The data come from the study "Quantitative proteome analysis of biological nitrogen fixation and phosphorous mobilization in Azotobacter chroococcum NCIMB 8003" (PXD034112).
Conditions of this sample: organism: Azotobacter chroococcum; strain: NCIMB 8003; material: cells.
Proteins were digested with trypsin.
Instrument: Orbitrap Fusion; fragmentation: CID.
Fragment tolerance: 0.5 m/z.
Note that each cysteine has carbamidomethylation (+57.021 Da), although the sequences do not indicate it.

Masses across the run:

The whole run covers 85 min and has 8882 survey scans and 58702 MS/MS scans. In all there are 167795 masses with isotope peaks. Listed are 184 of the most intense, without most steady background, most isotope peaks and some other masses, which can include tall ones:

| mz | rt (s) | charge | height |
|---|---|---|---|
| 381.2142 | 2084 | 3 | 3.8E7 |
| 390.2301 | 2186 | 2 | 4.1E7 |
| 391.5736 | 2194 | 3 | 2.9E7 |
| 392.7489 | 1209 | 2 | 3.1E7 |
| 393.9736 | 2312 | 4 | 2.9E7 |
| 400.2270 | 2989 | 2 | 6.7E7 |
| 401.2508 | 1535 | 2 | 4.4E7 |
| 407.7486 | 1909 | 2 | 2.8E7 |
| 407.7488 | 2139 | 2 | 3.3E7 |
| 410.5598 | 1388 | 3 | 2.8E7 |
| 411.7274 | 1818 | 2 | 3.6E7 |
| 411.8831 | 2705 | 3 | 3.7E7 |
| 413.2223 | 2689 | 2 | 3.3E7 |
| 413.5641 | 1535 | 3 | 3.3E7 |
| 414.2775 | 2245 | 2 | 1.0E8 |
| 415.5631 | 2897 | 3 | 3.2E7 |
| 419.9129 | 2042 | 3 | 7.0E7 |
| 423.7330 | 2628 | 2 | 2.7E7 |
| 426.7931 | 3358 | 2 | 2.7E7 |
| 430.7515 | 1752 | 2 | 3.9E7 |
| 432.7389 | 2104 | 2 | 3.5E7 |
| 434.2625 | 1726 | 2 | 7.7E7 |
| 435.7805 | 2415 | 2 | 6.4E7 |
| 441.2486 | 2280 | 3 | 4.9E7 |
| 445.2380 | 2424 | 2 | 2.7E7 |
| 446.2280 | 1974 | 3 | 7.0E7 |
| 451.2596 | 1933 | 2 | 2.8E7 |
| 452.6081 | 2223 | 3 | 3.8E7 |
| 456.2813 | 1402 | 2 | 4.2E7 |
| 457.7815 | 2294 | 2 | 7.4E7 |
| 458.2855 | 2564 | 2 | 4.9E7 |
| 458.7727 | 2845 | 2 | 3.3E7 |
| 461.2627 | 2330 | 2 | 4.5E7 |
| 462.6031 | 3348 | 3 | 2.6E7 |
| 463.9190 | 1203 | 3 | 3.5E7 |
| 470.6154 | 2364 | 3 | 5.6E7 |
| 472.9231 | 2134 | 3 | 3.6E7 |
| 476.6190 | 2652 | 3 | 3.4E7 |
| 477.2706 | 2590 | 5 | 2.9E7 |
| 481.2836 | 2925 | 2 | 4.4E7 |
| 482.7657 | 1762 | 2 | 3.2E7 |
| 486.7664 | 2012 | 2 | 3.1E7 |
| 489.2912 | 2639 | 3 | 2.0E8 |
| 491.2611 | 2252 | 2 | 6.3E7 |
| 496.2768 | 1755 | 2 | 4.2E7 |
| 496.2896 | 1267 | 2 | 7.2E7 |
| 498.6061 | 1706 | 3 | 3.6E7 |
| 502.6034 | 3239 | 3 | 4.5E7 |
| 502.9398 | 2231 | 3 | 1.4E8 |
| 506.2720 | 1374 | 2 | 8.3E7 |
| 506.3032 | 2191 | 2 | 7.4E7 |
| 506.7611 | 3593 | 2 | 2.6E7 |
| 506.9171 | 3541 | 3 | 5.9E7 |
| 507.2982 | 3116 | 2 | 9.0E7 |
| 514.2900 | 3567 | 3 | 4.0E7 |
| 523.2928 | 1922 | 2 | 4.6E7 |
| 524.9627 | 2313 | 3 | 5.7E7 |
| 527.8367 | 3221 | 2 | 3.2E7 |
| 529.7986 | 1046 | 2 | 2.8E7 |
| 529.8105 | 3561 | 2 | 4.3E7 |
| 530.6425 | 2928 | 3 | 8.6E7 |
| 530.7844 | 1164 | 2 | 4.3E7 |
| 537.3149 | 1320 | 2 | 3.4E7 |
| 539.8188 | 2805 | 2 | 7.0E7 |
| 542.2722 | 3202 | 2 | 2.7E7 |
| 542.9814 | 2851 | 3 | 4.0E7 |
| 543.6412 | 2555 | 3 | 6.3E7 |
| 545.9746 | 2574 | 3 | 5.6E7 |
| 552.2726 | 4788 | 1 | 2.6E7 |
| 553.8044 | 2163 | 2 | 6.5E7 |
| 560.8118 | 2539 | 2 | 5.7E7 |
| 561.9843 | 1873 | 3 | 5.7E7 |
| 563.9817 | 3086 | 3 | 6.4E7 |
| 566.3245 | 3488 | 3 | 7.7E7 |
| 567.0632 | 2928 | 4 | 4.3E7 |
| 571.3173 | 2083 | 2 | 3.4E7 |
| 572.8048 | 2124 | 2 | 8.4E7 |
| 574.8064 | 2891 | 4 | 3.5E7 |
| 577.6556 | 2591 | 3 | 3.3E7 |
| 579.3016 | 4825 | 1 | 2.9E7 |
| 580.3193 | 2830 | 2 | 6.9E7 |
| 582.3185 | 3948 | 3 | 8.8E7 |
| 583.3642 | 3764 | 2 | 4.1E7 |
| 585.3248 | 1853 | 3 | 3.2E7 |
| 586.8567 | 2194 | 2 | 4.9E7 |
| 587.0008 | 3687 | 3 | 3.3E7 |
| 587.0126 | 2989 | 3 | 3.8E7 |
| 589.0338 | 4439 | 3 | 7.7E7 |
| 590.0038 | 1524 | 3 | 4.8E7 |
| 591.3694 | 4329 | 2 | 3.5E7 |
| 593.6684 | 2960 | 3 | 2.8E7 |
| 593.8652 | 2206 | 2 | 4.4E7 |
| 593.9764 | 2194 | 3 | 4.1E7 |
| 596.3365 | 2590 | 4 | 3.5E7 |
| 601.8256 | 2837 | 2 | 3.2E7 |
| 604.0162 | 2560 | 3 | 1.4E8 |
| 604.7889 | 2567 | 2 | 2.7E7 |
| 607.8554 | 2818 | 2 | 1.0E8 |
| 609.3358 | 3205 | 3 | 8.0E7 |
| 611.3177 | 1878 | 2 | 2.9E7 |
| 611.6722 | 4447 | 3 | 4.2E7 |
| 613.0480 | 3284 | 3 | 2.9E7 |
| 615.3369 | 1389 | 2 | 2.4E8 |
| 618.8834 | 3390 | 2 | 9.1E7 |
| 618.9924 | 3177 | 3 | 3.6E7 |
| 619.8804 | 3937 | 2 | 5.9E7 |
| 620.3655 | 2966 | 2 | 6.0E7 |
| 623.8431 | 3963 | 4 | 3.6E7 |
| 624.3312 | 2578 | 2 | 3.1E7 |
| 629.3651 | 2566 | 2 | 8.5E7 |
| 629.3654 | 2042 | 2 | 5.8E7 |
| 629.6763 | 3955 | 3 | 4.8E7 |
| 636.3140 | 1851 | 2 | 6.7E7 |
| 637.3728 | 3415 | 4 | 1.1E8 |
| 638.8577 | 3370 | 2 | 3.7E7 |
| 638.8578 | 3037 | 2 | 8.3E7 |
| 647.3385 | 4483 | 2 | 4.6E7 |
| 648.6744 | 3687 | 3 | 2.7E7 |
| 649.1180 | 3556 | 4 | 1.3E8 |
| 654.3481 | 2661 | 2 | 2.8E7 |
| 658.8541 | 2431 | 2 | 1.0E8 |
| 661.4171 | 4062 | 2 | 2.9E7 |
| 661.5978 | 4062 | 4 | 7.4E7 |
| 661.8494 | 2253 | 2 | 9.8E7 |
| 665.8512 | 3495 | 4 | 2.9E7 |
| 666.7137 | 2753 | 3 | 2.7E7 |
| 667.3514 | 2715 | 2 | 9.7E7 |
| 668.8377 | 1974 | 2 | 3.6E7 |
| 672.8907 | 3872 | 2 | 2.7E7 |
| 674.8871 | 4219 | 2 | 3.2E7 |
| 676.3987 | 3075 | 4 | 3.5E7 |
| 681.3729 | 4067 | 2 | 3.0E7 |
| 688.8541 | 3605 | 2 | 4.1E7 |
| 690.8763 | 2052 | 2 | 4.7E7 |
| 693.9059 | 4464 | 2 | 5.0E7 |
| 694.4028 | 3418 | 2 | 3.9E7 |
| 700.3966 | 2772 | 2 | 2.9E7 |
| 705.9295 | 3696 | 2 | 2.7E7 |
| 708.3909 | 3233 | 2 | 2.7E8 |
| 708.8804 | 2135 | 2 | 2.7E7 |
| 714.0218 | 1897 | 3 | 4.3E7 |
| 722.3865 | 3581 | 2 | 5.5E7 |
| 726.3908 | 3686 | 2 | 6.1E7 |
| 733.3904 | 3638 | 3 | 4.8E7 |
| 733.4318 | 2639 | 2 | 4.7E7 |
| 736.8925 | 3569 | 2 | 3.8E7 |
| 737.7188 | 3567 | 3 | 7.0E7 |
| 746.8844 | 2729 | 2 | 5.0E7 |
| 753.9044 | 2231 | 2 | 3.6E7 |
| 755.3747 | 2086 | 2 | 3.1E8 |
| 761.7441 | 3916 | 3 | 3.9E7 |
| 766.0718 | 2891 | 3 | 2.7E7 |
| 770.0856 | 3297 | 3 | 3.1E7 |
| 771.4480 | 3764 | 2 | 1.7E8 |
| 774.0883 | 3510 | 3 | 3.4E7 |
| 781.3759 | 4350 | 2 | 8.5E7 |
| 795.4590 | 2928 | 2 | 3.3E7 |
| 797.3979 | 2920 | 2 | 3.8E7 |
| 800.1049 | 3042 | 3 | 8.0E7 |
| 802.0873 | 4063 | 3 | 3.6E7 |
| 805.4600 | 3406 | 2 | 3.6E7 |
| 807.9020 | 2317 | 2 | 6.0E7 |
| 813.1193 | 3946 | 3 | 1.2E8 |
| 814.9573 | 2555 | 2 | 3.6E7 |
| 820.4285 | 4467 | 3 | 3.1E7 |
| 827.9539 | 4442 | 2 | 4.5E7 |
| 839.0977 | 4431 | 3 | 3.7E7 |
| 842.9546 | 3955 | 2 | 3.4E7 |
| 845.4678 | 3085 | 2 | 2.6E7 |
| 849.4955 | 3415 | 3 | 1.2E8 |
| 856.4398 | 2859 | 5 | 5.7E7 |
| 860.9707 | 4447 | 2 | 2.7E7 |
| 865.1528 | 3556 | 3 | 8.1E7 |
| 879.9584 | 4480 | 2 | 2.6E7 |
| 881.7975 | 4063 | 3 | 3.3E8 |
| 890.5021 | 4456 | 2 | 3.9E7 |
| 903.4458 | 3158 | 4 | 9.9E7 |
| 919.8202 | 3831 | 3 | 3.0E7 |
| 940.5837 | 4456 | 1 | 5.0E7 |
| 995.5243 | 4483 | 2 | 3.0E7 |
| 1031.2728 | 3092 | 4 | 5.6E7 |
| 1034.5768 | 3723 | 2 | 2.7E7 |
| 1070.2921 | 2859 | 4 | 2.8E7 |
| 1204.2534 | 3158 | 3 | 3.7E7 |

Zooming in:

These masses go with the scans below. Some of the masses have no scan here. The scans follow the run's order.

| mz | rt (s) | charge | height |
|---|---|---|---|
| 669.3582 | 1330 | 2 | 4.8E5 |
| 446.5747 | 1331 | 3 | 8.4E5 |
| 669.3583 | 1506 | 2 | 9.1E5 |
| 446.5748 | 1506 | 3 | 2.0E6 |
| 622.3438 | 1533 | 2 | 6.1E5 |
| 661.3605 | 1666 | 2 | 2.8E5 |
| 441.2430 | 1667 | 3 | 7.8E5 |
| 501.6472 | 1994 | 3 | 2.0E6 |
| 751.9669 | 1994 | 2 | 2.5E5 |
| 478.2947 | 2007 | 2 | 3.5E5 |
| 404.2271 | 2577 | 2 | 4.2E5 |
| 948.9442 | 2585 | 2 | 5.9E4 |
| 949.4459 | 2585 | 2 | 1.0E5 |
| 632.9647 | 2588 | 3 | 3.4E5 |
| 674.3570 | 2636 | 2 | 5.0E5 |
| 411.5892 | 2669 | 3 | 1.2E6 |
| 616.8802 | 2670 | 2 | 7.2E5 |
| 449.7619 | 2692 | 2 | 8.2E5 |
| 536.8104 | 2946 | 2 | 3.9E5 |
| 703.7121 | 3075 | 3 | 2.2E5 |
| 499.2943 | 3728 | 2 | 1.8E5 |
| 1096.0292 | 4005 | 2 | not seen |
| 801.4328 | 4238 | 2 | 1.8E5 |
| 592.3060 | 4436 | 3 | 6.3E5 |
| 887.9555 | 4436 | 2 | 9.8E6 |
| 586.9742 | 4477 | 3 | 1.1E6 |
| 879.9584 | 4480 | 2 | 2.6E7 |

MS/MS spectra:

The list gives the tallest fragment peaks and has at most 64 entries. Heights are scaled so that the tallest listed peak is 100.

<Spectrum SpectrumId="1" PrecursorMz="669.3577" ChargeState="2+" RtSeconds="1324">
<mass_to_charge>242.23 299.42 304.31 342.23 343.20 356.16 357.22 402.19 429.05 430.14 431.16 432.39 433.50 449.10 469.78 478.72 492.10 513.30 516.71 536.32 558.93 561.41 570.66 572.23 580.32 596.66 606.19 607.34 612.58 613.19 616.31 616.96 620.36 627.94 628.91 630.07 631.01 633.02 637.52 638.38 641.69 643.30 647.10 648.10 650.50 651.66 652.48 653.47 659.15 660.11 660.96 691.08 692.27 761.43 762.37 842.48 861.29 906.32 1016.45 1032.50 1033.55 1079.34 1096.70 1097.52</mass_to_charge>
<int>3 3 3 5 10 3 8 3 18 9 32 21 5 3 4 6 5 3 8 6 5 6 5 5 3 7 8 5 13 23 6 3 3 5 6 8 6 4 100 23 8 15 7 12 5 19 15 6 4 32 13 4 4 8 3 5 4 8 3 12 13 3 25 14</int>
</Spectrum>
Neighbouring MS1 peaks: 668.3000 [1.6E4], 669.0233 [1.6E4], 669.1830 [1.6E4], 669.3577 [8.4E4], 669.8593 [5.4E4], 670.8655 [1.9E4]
Candidates: {"IKGMM[+15.9949]LTDKER": "likely, 80%", "IKGM[+15.9949]MLTDKER": "long shot, 15%"}
Fragment annotation, taking the likeliest candidate: b2 at 242.23, y2 at 304.31, a4 at 402.19, y10++ at 613.19, y5 at 648.10, precursor-H2O++ at 660.11, y6 at 761.43, y6 13C at 762.37, b8 at 906.32, b9-H2O at 1016.45, y9 at 1096.70, y9 13C at 1097.52

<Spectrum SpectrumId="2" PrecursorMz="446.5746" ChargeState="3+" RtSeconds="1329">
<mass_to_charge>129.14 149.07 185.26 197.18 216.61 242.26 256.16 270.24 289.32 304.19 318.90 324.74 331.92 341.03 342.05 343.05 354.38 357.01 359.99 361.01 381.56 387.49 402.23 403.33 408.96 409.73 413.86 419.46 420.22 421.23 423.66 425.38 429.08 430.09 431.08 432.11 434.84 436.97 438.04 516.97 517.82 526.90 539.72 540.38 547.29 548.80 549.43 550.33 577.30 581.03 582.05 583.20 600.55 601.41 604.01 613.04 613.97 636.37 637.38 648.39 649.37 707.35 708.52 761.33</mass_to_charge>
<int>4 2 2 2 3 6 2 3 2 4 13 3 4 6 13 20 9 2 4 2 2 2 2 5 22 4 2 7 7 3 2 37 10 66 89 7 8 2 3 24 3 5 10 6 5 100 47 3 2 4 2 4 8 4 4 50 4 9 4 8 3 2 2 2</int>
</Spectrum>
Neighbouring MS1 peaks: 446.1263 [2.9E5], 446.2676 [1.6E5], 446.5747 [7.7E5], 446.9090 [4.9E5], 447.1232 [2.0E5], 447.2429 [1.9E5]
Candidates: {"IKGMM[+15.9949]LTDKER": "toss-up, 60%", "IKGM[+15.9949]MLTDKER": "long shot, 35%"}
Fragment annotation, taking the likeliest candidate: b2 at 242.26, y2 at 304.19, y5++ at 324.74, y10+++ at 408.96, b4 at 430.09, y9-H2O++ at 539.72, y4 at 547.29, y9++ at 548.80, b5 at 577.30, y10++ at 613.04, y5 at 648.39, y5 13C at 649.37, y6 at 761.33

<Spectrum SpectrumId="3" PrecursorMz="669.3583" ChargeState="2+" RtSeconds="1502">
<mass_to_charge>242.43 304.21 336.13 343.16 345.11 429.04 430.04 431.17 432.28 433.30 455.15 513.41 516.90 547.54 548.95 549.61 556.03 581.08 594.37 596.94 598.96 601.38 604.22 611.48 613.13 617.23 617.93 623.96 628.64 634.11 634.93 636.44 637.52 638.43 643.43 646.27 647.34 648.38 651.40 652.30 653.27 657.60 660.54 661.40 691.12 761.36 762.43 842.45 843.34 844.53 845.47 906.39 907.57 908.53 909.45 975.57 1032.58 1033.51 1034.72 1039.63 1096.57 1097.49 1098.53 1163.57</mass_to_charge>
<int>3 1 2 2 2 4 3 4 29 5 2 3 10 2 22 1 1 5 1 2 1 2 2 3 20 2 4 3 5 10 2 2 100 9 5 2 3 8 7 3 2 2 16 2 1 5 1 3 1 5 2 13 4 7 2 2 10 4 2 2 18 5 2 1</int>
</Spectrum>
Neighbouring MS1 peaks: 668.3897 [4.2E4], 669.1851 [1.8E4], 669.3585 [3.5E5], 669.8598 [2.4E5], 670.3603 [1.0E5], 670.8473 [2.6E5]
Candidates: {"IKGMM[+15.9949]LTDKER": "near certain, 98%"}
Fragment annotation: y2 at 304.21, y3 at 432.28, y3 13C at 433.30, y9++ at 548.95, y10++ at 613.13, y5 at 648.38, precursor-H2O++ at 660.54, y6 at 761.36, y6 13C at 762.43, b8 at 906.39, b8 13C at 907.57, y7 at 908.53, y7 13C at 909.45, y8 at 1039.63, y9 at 1096.57, y9 13C at 1097.49, b10 at 1163.57

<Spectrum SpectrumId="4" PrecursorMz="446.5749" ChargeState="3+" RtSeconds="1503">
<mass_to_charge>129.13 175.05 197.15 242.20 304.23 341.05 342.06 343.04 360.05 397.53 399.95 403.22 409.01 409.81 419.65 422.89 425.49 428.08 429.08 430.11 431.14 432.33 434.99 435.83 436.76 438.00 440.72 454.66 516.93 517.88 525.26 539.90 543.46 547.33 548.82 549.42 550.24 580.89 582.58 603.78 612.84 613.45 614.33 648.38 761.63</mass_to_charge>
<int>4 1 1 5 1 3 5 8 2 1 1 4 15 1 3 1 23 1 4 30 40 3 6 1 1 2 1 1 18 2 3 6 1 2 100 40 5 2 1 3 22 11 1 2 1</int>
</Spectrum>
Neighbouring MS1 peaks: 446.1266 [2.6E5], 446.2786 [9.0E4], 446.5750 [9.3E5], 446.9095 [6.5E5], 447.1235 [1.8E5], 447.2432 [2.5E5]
Candidates: {"IKGMM[+15.9949]LTDKER": "very likely, 90%", "IKGM[+15.9949]MLTDKER": "long shot, 10%"}
Fragment annotation, taking the likeliest candidate: b2 at 242.20, y10+++ at 409.01, b4 at 430.11, y9-H2O++ at 539.90, y4 at 547.33, y9++ at 548.82, y10-H2O++ at 603.78, y10++ at 612.84

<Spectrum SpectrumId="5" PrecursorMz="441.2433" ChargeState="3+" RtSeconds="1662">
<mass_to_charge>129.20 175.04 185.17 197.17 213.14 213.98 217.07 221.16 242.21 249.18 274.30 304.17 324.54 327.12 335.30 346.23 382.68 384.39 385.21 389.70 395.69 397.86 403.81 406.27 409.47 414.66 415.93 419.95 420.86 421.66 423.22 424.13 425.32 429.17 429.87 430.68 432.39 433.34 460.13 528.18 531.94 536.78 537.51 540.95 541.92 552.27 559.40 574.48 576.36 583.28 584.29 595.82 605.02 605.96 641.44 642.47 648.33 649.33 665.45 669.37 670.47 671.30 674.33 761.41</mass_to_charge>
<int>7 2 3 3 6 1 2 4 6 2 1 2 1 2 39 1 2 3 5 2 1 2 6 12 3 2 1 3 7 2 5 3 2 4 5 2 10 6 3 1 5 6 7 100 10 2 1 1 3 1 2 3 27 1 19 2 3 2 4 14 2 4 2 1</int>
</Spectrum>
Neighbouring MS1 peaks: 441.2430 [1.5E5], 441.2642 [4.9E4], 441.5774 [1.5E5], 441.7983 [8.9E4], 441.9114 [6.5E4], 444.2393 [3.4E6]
Compared with scan 3, the neutral mass is about 15.99 Da lighter. Recurring here: that scan's y2, y3 and y5. Moved by the same mass, divided by the ion's charge: that scan's y9++ to 540.95, y10++ to 605.02.
Candidates: {"IKGMMLTDKER": "near certain, 99%"}
Fragment annotation: b2 at 242.21, y2 at 304.17, y3 at 432.39, y9++ at 540.95, y10++ at 605.02, y5 at 648.33

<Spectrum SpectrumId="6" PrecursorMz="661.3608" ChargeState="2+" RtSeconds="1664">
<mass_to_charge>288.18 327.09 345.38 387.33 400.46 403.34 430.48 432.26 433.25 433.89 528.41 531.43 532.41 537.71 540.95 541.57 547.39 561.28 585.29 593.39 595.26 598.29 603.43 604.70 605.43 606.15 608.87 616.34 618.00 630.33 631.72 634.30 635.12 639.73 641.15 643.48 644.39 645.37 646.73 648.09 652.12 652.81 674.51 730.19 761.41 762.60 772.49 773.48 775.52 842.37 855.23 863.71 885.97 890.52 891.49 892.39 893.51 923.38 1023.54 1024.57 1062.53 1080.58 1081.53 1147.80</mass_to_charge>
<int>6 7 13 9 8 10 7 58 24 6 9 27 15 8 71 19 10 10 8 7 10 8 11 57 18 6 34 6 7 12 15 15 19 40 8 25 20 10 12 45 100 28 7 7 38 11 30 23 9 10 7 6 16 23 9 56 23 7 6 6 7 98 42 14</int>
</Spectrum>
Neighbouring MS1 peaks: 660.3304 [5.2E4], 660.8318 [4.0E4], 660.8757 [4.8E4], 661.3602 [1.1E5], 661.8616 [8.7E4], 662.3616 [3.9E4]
Same neutral mass as scan 5, in a different charge state and at about the same time. The peaks in common include scan 5's y3, y5, y9++ and y10++.
Candidates: {"IKGMMLTDKER": "near certain, 99%"}
Fragment annotation: b4 at 430.48, y3 at 432.26, y9++ at 540.95, y4 at 547.39, b5 at 561.28, y10++ at 604.70, y5-H2O at 630.33, y5 at 648.09, precursor-H2O++ at 652.12, b6 at 674.51, y6 at 761.41, y6 13C at 762.60, b7 at 775.52, b8 at 890.52, b8 13C at 891.49, y7 at 892.39, y7 13C at 893.51, y8 at 1023.54, y9-H2O at 1062.53, y9 at 1080.58, y9 13C at 1081.53

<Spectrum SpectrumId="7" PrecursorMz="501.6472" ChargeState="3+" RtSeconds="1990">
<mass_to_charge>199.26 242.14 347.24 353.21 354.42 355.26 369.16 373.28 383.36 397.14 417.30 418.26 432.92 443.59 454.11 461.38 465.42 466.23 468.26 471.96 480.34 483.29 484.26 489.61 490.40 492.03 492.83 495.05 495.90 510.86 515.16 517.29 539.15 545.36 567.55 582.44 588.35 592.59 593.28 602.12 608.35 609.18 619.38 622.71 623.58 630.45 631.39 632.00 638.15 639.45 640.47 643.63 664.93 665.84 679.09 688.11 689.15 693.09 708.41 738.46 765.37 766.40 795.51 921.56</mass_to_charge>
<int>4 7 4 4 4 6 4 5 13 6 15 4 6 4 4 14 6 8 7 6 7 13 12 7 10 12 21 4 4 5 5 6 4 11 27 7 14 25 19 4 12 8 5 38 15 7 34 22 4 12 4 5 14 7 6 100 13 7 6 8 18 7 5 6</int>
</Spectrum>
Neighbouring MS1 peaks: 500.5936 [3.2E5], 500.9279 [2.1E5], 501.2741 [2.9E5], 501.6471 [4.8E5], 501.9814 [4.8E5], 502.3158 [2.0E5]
Candidates: {"KLQLVGVGYKAQAK": "near certain, 99%"}
Fragment annotation: b2 at 242.14, b3-NH3 at 353.21, y7++ at 383.36, y4 at 417.30, y4 13C at 418.26, y8++ at 432.92, y9++ at 461.38, b4 at 483.29, y10++ at 510.86, y5 at 545.36, y11++ at 567.55, b5 at 582.44, y12++ at 631.39, b6 at 639.45, b6 13C at 640.47, y13++ at 688.11, y6 at 708.41, b7 at 738.46, y7 at 765.37, y7 13C at 766.40, b8 at 795.51, y9 at 921.56

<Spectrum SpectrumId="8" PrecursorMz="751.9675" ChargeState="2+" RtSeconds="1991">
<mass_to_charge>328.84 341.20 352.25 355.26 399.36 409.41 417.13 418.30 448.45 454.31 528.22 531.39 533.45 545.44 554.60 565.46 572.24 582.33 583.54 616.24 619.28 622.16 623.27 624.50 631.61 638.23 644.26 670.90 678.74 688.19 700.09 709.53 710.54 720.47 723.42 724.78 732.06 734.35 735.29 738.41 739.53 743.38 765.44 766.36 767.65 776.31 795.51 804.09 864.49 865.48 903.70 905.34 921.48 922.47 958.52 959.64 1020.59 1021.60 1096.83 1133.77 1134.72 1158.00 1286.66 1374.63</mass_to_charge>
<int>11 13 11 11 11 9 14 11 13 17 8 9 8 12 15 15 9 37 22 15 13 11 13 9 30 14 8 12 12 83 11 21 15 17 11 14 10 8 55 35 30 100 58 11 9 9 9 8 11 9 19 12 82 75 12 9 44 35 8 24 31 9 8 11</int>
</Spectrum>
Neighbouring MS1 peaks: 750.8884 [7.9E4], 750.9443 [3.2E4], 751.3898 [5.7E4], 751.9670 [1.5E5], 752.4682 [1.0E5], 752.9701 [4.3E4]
Same neutral mass as scan 7, in a different charge state and at about the same time. Shared peaks include scan 7's b7, b8, y4, y5, y7, y9, y12++ and y13++.
Candidates: {"KLQLVGVGYKAQAK": "near certain, 99%"}
Fragment annotation: b3-H2O at 352.25, y4 at 417.13, y5 at 545.44, b5 at 582.33, y12++ at 631.61, y13++ at 688.19, b7-H2O at 720.47, b7 at 738.41, precursor-H2O++ at 743.38, y7 at 765.44, y7 13C at 766.36, b8 at 795.51, y8 at 864.49, y9 at 921.48, b9 at 958.52, b9 13C at 959.64, y10 at 1020.59, y10 13C at 1021.60, y11 at 1133.77, y13 at 1374.63

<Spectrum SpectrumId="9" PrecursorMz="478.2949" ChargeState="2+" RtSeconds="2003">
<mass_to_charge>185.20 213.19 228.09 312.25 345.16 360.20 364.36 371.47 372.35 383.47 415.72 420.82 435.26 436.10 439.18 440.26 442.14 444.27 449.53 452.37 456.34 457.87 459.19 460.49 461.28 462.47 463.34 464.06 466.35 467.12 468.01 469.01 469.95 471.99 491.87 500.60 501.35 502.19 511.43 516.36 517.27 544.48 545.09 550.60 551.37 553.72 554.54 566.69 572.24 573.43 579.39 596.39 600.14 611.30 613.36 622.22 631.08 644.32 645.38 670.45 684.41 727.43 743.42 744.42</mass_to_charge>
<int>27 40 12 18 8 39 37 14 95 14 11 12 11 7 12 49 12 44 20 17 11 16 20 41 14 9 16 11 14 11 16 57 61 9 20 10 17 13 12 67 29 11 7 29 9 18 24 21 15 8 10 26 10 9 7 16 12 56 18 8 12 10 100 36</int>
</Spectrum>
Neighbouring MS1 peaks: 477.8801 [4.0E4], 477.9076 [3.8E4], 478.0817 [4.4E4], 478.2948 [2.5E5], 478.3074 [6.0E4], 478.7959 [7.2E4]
Candidates: {"LVVQGVGQR": "near certain, 99%"}
Fragment annotation: a2 at 185.20, b2 at 213.19, b3 at 312.25, y3 at 360.20, y7++ at 372.35, b4 at 440.26, y4 at 459.19, precursor-H2O++ at 469.01, y5 at 516.36, y5 13C at 517.27, b6-NH3 at 579.39, b6 at 596.39, y6 at 644.32, y6 13C at 645.38, y7 at 743.42, y7 13C at 744.42

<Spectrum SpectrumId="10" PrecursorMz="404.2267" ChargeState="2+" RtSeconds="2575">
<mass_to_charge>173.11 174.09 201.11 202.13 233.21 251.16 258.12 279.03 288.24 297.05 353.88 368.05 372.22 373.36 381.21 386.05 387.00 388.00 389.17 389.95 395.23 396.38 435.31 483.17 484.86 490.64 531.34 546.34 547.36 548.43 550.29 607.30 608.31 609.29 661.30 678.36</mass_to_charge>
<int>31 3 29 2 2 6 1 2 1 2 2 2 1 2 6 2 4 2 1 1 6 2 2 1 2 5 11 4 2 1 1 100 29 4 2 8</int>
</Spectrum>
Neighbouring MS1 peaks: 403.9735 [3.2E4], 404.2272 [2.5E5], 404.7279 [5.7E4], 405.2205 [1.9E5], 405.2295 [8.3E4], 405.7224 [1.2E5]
Candidates: {"TVGDFIR": "very likely, 85%"}
Fragment annotation: a2 at 173.11, b2 at 201.11, precursor-H2O++ at 395.23, y3 at 435.31, y5 at 607.30, y5 13C at 608.31

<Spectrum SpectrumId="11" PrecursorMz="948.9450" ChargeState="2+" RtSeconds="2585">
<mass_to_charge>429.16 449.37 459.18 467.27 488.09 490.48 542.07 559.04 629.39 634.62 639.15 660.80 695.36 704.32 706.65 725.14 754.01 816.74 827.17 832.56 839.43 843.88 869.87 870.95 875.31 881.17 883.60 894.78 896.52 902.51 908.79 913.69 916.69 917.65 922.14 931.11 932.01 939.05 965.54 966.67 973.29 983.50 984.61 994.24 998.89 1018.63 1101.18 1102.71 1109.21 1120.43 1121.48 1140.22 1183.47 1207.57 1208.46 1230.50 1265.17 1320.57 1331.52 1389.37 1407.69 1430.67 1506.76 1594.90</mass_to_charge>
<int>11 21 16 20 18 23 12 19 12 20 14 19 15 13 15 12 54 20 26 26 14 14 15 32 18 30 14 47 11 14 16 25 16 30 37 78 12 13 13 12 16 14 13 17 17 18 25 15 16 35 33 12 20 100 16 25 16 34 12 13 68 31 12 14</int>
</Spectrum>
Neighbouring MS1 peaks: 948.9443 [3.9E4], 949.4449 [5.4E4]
Candidates: {"FNEVSLSHCQEVYER": "near certain, 99%"}
Fragment annotation: y3 at 467.27, y10++ at 660.80, y5 at 695.36, y11++ at 704.32, y12++ at 754.01, b8-H2O at 896.52, y7 at 983.50, y8 at 1120.43, y9 at 1207.57, y9 13C at 1208.46, y10 at 1320.57, b11 at 1331.52, y11 at 1407.69, b12 at 1430.67, y12 at 1506.76

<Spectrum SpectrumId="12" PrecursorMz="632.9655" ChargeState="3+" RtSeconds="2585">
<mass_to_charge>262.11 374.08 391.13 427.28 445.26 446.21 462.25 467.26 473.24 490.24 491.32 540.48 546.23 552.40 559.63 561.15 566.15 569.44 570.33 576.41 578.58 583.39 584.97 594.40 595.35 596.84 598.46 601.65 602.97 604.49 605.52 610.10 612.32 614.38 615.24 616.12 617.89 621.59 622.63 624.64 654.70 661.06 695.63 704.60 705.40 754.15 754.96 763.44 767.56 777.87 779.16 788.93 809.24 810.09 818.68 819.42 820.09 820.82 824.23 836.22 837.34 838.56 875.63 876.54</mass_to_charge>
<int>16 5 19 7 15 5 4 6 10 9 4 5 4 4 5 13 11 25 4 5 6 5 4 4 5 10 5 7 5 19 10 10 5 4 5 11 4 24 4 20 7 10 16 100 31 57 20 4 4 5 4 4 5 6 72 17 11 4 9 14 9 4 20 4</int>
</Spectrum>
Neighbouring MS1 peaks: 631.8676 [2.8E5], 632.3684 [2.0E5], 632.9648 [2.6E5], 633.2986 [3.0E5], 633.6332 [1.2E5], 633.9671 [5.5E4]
Same neutral mass as scan 11, in a different charge state and at about the same time. Shared peaks include that scan's y3, y10++, y11++ and y12++.
Candidates: {"FNEVSLSHCQEVYER": "near certain, 99%"}
Fragment annotation: b2 at 262.11, b3 at 391.13, y3 at 467.26, b4-NH3 at 473.24, b4 at 490.24, b4 13C at 491.32, y8++ at 561.15, y4 at 566.15, y9++ at 604.49, y10++ at 661.06, y11++ at 704.60, y12++ at 754.15, y13++ at 818.68, y14++ at 875.63

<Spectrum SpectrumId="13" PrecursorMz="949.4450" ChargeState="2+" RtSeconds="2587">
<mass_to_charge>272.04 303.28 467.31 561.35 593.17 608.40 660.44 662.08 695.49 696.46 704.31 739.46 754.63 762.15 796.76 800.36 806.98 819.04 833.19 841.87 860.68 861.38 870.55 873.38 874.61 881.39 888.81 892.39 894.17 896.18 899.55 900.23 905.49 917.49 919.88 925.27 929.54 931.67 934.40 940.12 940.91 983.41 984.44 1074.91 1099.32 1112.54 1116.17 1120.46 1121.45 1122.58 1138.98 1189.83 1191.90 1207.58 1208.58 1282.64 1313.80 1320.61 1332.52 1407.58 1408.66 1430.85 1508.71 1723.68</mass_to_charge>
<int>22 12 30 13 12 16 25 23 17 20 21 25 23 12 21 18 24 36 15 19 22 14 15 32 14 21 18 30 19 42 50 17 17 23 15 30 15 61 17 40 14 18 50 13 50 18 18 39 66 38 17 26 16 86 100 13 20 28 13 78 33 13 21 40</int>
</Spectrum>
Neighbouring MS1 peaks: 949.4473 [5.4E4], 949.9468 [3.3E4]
Candidates: {"FNEVSLSHCQEVYER via the M+1 peak": "near certain, 98%"}
Fragment annotation: y3 at 467.31, y5 or y11-H2O++ at 695.49, y11++ at 704.31, precursor-H2O++ at 940.12, y7 at 983.41, y8 at 1120.46, y9 at 1207.58, y10 at 1320.61, y11 at 1407.58, y11 13C at 1408.66

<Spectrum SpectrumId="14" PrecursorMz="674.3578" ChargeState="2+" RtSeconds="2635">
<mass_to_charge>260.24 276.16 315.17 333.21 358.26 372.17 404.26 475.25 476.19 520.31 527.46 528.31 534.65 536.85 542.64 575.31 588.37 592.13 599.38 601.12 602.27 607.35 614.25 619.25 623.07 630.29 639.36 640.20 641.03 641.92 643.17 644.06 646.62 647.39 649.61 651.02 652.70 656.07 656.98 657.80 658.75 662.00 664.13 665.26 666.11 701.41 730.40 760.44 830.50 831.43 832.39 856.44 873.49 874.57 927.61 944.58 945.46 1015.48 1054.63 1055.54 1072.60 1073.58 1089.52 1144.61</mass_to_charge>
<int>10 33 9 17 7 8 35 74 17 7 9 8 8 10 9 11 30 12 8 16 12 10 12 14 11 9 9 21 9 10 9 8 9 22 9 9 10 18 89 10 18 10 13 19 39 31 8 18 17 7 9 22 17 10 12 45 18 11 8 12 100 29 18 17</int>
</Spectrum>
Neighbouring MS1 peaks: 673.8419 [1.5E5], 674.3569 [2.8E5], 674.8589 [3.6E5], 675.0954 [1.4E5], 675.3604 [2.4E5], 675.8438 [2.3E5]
Candidates: {"FQQNELIAAEGK": "near certain, 99%"}
Fragment annotation: b2 at 276.16, y3-H2O at 315.17, y3 at 333.21, y4 or b3 at 404.26, y5 at 475.25, y5 13C at 476.19, y10++ at 536.85, y6 at 588.37, a5 at 619.25, b5-NH3 at 630.29, b5 at 647.39, precursor-H2O++ at 665.26, y7 at 701.41, b6 at 760.44, y8 at 830.50, y8 13C at 831.43, b7-NH3 at 856.44, b7 at 873.49, b7 13C at 874.57, y9 at 944.58, y9 13C at 945.46, b9 at 1015.48, y10-H2O at 1054.63, y10-NH3 at 1055.54, y10 at 1072.60, y10 13C at 1073.58, b10 at 1144.61

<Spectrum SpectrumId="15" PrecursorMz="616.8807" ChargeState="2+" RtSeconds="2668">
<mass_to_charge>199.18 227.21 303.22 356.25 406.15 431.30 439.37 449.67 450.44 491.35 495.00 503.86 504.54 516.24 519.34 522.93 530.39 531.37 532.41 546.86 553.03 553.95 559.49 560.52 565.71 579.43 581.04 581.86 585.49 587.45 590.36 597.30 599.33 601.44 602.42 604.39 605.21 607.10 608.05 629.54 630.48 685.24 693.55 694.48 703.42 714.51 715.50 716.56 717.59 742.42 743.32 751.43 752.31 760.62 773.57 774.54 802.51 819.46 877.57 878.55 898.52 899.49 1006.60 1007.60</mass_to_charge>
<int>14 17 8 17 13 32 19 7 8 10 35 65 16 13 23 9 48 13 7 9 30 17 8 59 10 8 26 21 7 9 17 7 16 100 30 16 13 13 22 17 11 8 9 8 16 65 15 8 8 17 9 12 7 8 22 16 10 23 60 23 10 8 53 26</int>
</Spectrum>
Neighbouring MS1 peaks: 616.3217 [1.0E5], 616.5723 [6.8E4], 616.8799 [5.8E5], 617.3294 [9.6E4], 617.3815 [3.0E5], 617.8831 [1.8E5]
Candidates: {"ILEYLAVQKR": "near certain, 99%"}
Fragment annotation: a2 at 199.18, b2 at 227.21, y2 at 303.22, b3 at 356.25, y3 at 431.30, y7++ at 439.37, a4 at 491.35, y8++ at 503.86, b4 at 519.34, y4 at 530.39, y4 13C at 531.37, y9++ at 560.52, y5 at 601.44, y5 13C at 602.42, a5 at 604.39, precursor-H2O++ at 608.05, b6 at 703.42, y6 at 714.51, y6 13C at 715.50, b7 at 802.51, y7 at 877.57, y7 13C at 878.55, y8 at 1006.60, y8 13C at 1007.60

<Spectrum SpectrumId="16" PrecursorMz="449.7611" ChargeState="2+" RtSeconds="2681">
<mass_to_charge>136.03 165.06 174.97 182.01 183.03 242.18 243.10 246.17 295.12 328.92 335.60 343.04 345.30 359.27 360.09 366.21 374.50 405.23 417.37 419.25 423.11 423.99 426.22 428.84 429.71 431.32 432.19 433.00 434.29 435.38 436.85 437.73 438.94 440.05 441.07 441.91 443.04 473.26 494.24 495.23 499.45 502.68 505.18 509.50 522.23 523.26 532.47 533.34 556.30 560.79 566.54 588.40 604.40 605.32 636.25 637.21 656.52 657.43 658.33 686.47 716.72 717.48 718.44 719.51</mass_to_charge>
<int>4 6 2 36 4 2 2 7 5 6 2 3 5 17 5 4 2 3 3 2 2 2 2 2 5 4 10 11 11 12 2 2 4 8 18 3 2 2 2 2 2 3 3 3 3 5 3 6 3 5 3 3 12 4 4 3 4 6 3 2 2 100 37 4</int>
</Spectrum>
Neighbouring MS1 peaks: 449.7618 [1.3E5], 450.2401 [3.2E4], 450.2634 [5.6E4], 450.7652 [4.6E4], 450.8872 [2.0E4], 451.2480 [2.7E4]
Candidates: {"KLYQALY": "very likely, 85%", "KLYQAIY": "long shot, 15%"}
Fragment annotation, taking the likeliest candidate: immonium Y at 136.03, y1 at 182.01, b2 at 242.18, y2 at 295.12, b6++ at 359.27, y3 at 366.21, b3 at 405.23, precursor-H2O++ at 441.07, y4 at 494.24, b4 at 533.34, b5 at 604.40, b5 13C at 605.32, y5 at 657.43, y5 13C at 658.33, b6 at 717.48, b6 13C at 718.44

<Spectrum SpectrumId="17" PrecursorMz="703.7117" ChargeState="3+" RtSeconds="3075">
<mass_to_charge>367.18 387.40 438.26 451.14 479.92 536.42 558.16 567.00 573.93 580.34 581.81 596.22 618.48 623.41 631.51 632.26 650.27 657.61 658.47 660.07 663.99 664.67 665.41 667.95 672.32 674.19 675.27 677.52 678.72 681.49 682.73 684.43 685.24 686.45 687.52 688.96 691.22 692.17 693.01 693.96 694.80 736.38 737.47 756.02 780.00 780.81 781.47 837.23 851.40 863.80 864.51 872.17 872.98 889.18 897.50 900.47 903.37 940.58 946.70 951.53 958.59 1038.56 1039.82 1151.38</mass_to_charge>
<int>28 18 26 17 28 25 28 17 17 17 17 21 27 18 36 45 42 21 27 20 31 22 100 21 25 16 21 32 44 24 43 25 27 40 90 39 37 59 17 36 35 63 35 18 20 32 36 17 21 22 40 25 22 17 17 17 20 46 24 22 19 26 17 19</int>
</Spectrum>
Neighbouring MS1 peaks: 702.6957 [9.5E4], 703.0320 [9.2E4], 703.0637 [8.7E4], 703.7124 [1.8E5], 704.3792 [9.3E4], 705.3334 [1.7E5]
Candidates: {"TSRAQSLDVLSSQANIAGYK": "near certain, 99%"}
Fragment annotation: y3 at 367.18, y4 at 438.26, b9++ at 479.92, b10++ at 536.42, b12++ at 623.41, b6 at 631.51, y6 at 665.41, b13++ at 687.52, y7 at 736.38, y7 13C at 737.47, b15++ at 780.00, y8 at 864.51, b17++ at 872.17, b18++ at 900.47, y9 at 951.53, b9 at 958.59, y10 at 1038.56

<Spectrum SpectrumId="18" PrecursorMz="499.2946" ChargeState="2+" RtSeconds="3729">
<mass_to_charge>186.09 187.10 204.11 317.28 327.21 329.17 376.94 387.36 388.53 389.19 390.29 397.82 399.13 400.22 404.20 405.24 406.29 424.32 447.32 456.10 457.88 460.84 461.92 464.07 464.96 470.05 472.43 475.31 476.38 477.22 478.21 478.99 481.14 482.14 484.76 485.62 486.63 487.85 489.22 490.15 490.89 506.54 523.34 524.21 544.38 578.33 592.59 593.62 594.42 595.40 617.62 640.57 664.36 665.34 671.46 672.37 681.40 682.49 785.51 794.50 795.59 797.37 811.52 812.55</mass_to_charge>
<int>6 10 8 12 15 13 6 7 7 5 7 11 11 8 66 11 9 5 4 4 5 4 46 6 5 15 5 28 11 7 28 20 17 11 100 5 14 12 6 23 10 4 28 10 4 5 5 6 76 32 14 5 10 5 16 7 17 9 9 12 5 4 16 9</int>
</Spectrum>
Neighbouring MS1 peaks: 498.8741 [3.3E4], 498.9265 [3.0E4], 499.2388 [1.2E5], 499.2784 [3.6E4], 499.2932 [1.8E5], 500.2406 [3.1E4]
Candidates: {"VINPVASLQG": "near certain, 99%"}
Fragment annotation: y2-H2O at 186.09, y2-NH3 at 187.10, y2 at 204.11, y3 at 317.28, b3 at 327.21, y4 at 404.20, y4 13C at 405.24, b4 at 424.32, y5 at 475.31, y5 13C at 476.38, precursor-H2O++ at 490.15, b5 at 523.34, b5 13C at 524.21, b6 at 594.42, b6 13C at 595.40, b7-NH3 at 664.36, b7-NH3 13C at 665.34, y7 at 671.46, y7 13C at 672.37, b7 at 681.40, b7 13C at 682.49, y8 at 785.51, b8 at 794.50, b8 13C at 795.59

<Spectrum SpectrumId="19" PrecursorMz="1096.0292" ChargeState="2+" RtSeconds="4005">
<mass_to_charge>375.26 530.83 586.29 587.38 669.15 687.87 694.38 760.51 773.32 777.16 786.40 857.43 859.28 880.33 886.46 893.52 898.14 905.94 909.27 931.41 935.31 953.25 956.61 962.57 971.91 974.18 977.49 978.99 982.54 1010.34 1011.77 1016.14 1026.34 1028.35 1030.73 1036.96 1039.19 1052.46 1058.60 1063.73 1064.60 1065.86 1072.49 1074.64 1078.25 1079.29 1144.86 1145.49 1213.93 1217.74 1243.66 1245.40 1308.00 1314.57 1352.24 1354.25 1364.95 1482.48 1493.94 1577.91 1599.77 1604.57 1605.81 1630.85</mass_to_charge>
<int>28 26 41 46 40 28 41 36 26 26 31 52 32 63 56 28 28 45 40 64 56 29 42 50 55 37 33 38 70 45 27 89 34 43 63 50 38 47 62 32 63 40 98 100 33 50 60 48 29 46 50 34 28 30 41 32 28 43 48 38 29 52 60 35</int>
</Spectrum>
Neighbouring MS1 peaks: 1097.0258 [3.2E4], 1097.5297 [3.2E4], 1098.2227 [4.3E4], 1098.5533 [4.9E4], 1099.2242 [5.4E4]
Candidates: {"TCILVDDMVDTAGTLCHAAK": "very likely, 90%"}
Fragment annotation: b3 at 375.26, y5 at 586.29, b5 at 587.38, y13++ at 687.87, y8 at 857.43, y17++ at 909.27, y12 at 1243.66, b15 at 1605.81

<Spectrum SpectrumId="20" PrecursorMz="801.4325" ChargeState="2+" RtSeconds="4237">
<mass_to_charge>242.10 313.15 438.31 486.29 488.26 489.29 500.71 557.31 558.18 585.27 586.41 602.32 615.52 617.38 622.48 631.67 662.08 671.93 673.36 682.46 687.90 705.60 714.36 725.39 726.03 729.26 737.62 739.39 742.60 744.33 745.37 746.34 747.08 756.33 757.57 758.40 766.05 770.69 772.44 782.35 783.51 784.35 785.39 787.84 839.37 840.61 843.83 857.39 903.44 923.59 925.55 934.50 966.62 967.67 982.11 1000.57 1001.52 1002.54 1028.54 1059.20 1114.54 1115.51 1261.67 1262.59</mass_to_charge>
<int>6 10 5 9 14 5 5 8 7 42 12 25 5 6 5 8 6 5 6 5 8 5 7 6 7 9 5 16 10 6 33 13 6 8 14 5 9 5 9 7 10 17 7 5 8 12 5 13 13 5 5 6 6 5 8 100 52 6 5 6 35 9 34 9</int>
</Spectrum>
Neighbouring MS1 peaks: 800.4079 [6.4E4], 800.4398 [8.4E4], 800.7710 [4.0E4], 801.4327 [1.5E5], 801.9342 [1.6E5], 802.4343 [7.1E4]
Candidates: {"AGLVFNPGTPLDCLK": "near certain, 99%"}
Fragment annotation: b3 at 242.10, a4 at 313.15, b5 at 488.26, b5 13C at 489.29, y9++ at 500.71, b6-NH3 at 585.27, b6-NH3 13C at 586.41, b6 at 602.32, b7-NH3 at 682.46, b8-NH3 at 739.39, y6 at 745.37, y6 13C at 746.34, b8 at 756.33, y14++ at 766.05, b9-H2O at 839.37, b9 at 857.39, y8 at 903.44, y9 at 1000.57, y9 13C at 1001.52, y10 at 1114.54, y10 13C at 1115.51, y11 at 1261.67, y11 13C at 1262.59

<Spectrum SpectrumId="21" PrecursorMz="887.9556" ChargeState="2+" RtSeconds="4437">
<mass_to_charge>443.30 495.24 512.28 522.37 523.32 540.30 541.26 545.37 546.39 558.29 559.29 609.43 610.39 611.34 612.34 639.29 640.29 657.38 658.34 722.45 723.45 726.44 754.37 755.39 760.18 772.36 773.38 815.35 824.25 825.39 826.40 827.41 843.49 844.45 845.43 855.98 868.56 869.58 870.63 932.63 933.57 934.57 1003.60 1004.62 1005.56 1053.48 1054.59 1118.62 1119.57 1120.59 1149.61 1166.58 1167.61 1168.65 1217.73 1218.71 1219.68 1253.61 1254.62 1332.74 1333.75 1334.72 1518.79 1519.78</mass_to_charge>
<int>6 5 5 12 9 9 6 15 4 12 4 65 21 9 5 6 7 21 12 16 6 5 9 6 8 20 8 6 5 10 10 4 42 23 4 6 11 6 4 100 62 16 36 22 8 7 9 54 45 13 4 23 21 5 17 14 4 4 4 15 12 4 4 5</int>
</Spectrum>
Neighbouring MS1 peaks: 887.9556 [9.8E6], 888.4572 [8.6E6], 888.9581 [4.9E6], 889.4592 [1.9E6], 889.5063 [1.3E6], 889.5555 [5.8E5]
Candidates: {"AGQWDVDAPLISSLM[+15.9949]R": "near certain, 99%"}
Fragment annotation: b4 at 443.30, y4 at 522.37, b5-H2O at 540.30, b5 at 558.29, b5 13C at 559.29, y5 at 609.43, y5 13C at 610.39, b6-H2O at 639.29, b6-NH3 at 640.29, b6 at 657.38, b6 13C at 658.34, y6 at 722.45, y6 13C at 723.45, b7-H2O at 754.37, y13++ at 760.18, b7 at 772.36, b7 13C at 773.38, b8-H2O at 825.39, b8 at 843.49, b8 13C at 844.45, y8 at 932.63, y8 13C at 933.57, y9 at 1003.60, y9 13C at 1004.62, b10 at 1053.48, y10 at 1118.62, y10 13C at 1119.57, b11-NH3 at 1149.61, b11 at 1166.58, b11 13C at 1167.61, y11 at 1217.73, y11 13C at 1218.71, b12 at 1253.61, y12 at 1332.74, y12 13C at 1333.75, y13 at 1518.79, y13 13C at 1519.78

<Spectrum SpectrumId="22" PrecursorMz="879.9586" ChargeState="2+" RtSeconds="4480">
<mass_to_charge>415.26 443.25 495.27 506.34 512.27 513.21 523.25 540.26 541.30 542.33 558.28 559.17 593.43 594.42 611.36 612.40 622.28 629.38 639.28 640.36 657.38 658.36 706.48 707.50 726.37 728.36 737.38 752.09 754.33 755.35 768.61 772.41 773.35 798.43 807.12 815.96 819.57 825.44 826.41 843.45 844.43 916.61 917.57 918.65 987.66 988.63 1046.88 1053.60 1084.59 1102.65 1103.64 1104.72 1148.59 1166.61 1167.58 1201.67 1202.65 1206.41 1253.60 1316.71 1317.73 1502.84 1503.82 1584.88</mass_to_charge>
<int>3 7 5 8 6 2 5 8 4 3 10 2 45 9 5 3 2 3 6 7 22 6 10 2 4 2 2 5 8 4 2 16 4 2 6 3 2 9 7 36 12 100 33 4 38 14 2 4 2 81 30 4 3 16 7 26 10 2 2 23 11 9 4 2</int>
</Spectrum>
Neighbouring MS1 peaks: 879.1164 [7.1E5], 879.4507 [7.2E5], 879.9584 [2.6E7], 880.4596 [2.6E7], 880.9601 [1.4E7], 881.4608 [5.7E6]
Compared with scan 21, this peptide measures about 15.99 Da lighter. Shared peaks include that scan's b4, b5, b6, b7, b8, b10, b11 and b12. Shifted by that mass: scan 21's y4 to 506.34, y5 to 593.43, y6 to 706.48, y8 to 916.61, y9 to 987.66.
Candidates: {"AGQWDVDAPLISSLMR": "near certain, 99%"}
Fragment annotation: a4 at 415.26, b4 at 443.25, y4 at 506.34, b5-H2O at 540.26, b5 at 558.28, b5 13C at 559.17, y5 at 593.43, y5 13C at 594.42, a6 at 629.38, b6-H2O at 639.28, b6-NH3 at 640.36, b6 at 657.38, b6 13C at 658.36, y6 at 706.48, y6 13C at 707.50, y13++ at 752.09, b7-H2O at 754.33, b7 at 772.41, b7 13C at 773.35, y14++ at 815.96, y7 at 819.57, b8-H2O at 825.44, b8 at 843.45, b8 13C at 844.43, y8 at 916.61, y8 13C at 917.57, y9 at 987.66, y9 13C at 988.63, b10 at 1053.60, y10-H2O at 1084.59, y10 at 1102.65, y10 13C at 1103.64, b11-H2O at 1148.59, b11 at 1166.61, b11 13C at 1167.58, y11 at 1201.67, y11 13C at 1202.65, b12 at 1253.60, y12 at 1316.71, y12 13C at 1317.73, y13 at 1502.84, y13 13C at 1503.82, b15 at 1584.88

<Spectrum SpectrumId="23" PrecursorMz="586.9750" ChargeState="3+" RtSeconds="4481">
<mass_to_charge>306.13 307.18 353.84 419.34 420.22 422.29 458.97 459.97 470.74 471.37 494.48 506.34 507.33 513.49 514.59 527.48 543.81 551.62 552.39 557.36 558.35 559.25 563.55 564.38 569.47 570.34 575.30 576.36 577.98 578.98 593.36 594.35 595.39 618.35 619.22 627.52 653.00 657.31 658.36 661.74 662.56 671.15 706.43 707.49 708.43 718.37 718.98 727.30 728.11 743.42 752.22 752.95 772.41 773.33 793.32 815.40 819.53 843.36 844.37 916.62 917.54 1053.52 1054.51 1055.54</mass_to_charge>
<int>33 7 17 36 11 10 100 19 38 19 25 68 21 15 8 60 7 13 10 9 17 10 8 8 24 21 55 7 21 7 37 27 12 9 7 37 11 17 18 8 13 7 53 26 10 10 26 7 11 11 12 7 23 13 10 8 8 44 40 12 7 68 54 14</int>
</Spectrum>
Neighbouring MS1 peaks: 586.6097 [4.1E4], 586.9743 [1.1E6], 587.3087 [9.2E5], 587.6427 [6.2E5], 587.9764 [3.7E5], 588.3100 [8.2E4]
Same neutral mass as scan 22, in a different charge state and at about the same time. Shared peaks include scan 22's b8, b10, y4, y5, y6, y7, y8 and y13++.
Candidates: {"AGQWDVDAPLISSLMR": "near certain, 99%"}
Fragment annotation: y2 at 306.13, y6++ at 353.84, y3 at 419.34, y3 13C at 420.22, b8++ at 422.29, y8++ at 458.97, b9++ at 470.74, y9++ at 494.48, y4 at 506.34, y4 13C at 507.33, b10++ at 527.48, b5 at 558.35, y5 at 593.36, b12-H2O++ at 618.35, b12++ at 627.52, b6 at 657.31, b13++ at 671.15, y6 at 706.43, y6 13C at 707.49, b14-H2O++ at 718.37, b14++ at 727.30, y13++ at 752.22, b7 at 772.41, b7 13C at 773.33, y7 at 819.53, b8 at 843.36, y8 at 916.62, y8 13C at 917.54, b10 at 1053.52, b10 13C at 1054.51

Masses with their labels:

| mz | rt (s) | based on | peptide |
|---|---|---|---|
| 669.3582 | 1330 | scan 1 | IKGMM[+15.9949]LTDKER (site uncertain) |
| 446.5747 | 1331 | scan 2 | IKGMM[+15.9949]LTDKER (site uncertain) |
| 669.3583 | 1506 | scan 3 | IKGMM[+15.9949]LTDKER |
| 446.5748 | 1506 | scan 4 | IKGMM[+15.9949]LTDKER (site uncertain) |
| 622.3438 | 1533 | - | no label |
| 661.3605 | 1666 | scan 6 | IKGMMLTDKER |
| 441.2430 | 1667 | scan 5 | IKGMMLTDKER |
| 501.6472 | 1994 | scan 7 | KLQLVGVGYKAQAK |
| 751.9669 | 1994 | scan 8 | KLQLVGVGYKAQAK |
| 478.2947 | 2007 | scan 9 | LVVQGVGQR |
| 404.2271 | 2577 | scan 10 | TVGDFIR |
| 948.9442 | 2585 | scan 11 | FNEVSLSHCQEVYER |
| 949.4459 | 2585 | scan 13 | FNEVSLSHCQEVYER via the M+1 peak |
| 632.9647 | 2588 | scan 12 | FNEVSLSHCQEVYER |
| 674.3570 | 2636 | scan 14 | FQQNELIAAEGK |
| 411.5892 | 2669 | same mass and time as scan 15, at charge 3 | ILEYLAVQKR |
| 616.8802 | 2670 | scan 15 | ILEYLAVQKR |
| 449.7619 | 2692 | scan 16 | KLYQALY |
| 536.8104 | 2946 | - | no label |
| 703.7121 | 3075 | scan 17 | TSRAQSLDVLSSQANIAGYK |
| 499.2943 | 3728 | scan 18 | VINPVASLQG |
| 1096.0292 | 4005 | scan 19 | TCILVDDMVDTAGTLCHAAK |
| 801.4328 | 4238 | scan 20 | AGLVFNPGTPLDCLK |
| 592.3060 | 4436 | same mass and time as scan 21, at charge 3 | AGQWDVDAPLISSLM[+15.9949]R |
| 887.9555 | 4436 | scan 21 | AGQWDVDAPLISSLM[+15.9949]R |
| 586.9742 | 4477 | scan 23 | AGQWDVDAPLISSLMR |
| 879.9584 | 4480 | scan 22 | AGQWDVDAPLISSLMR |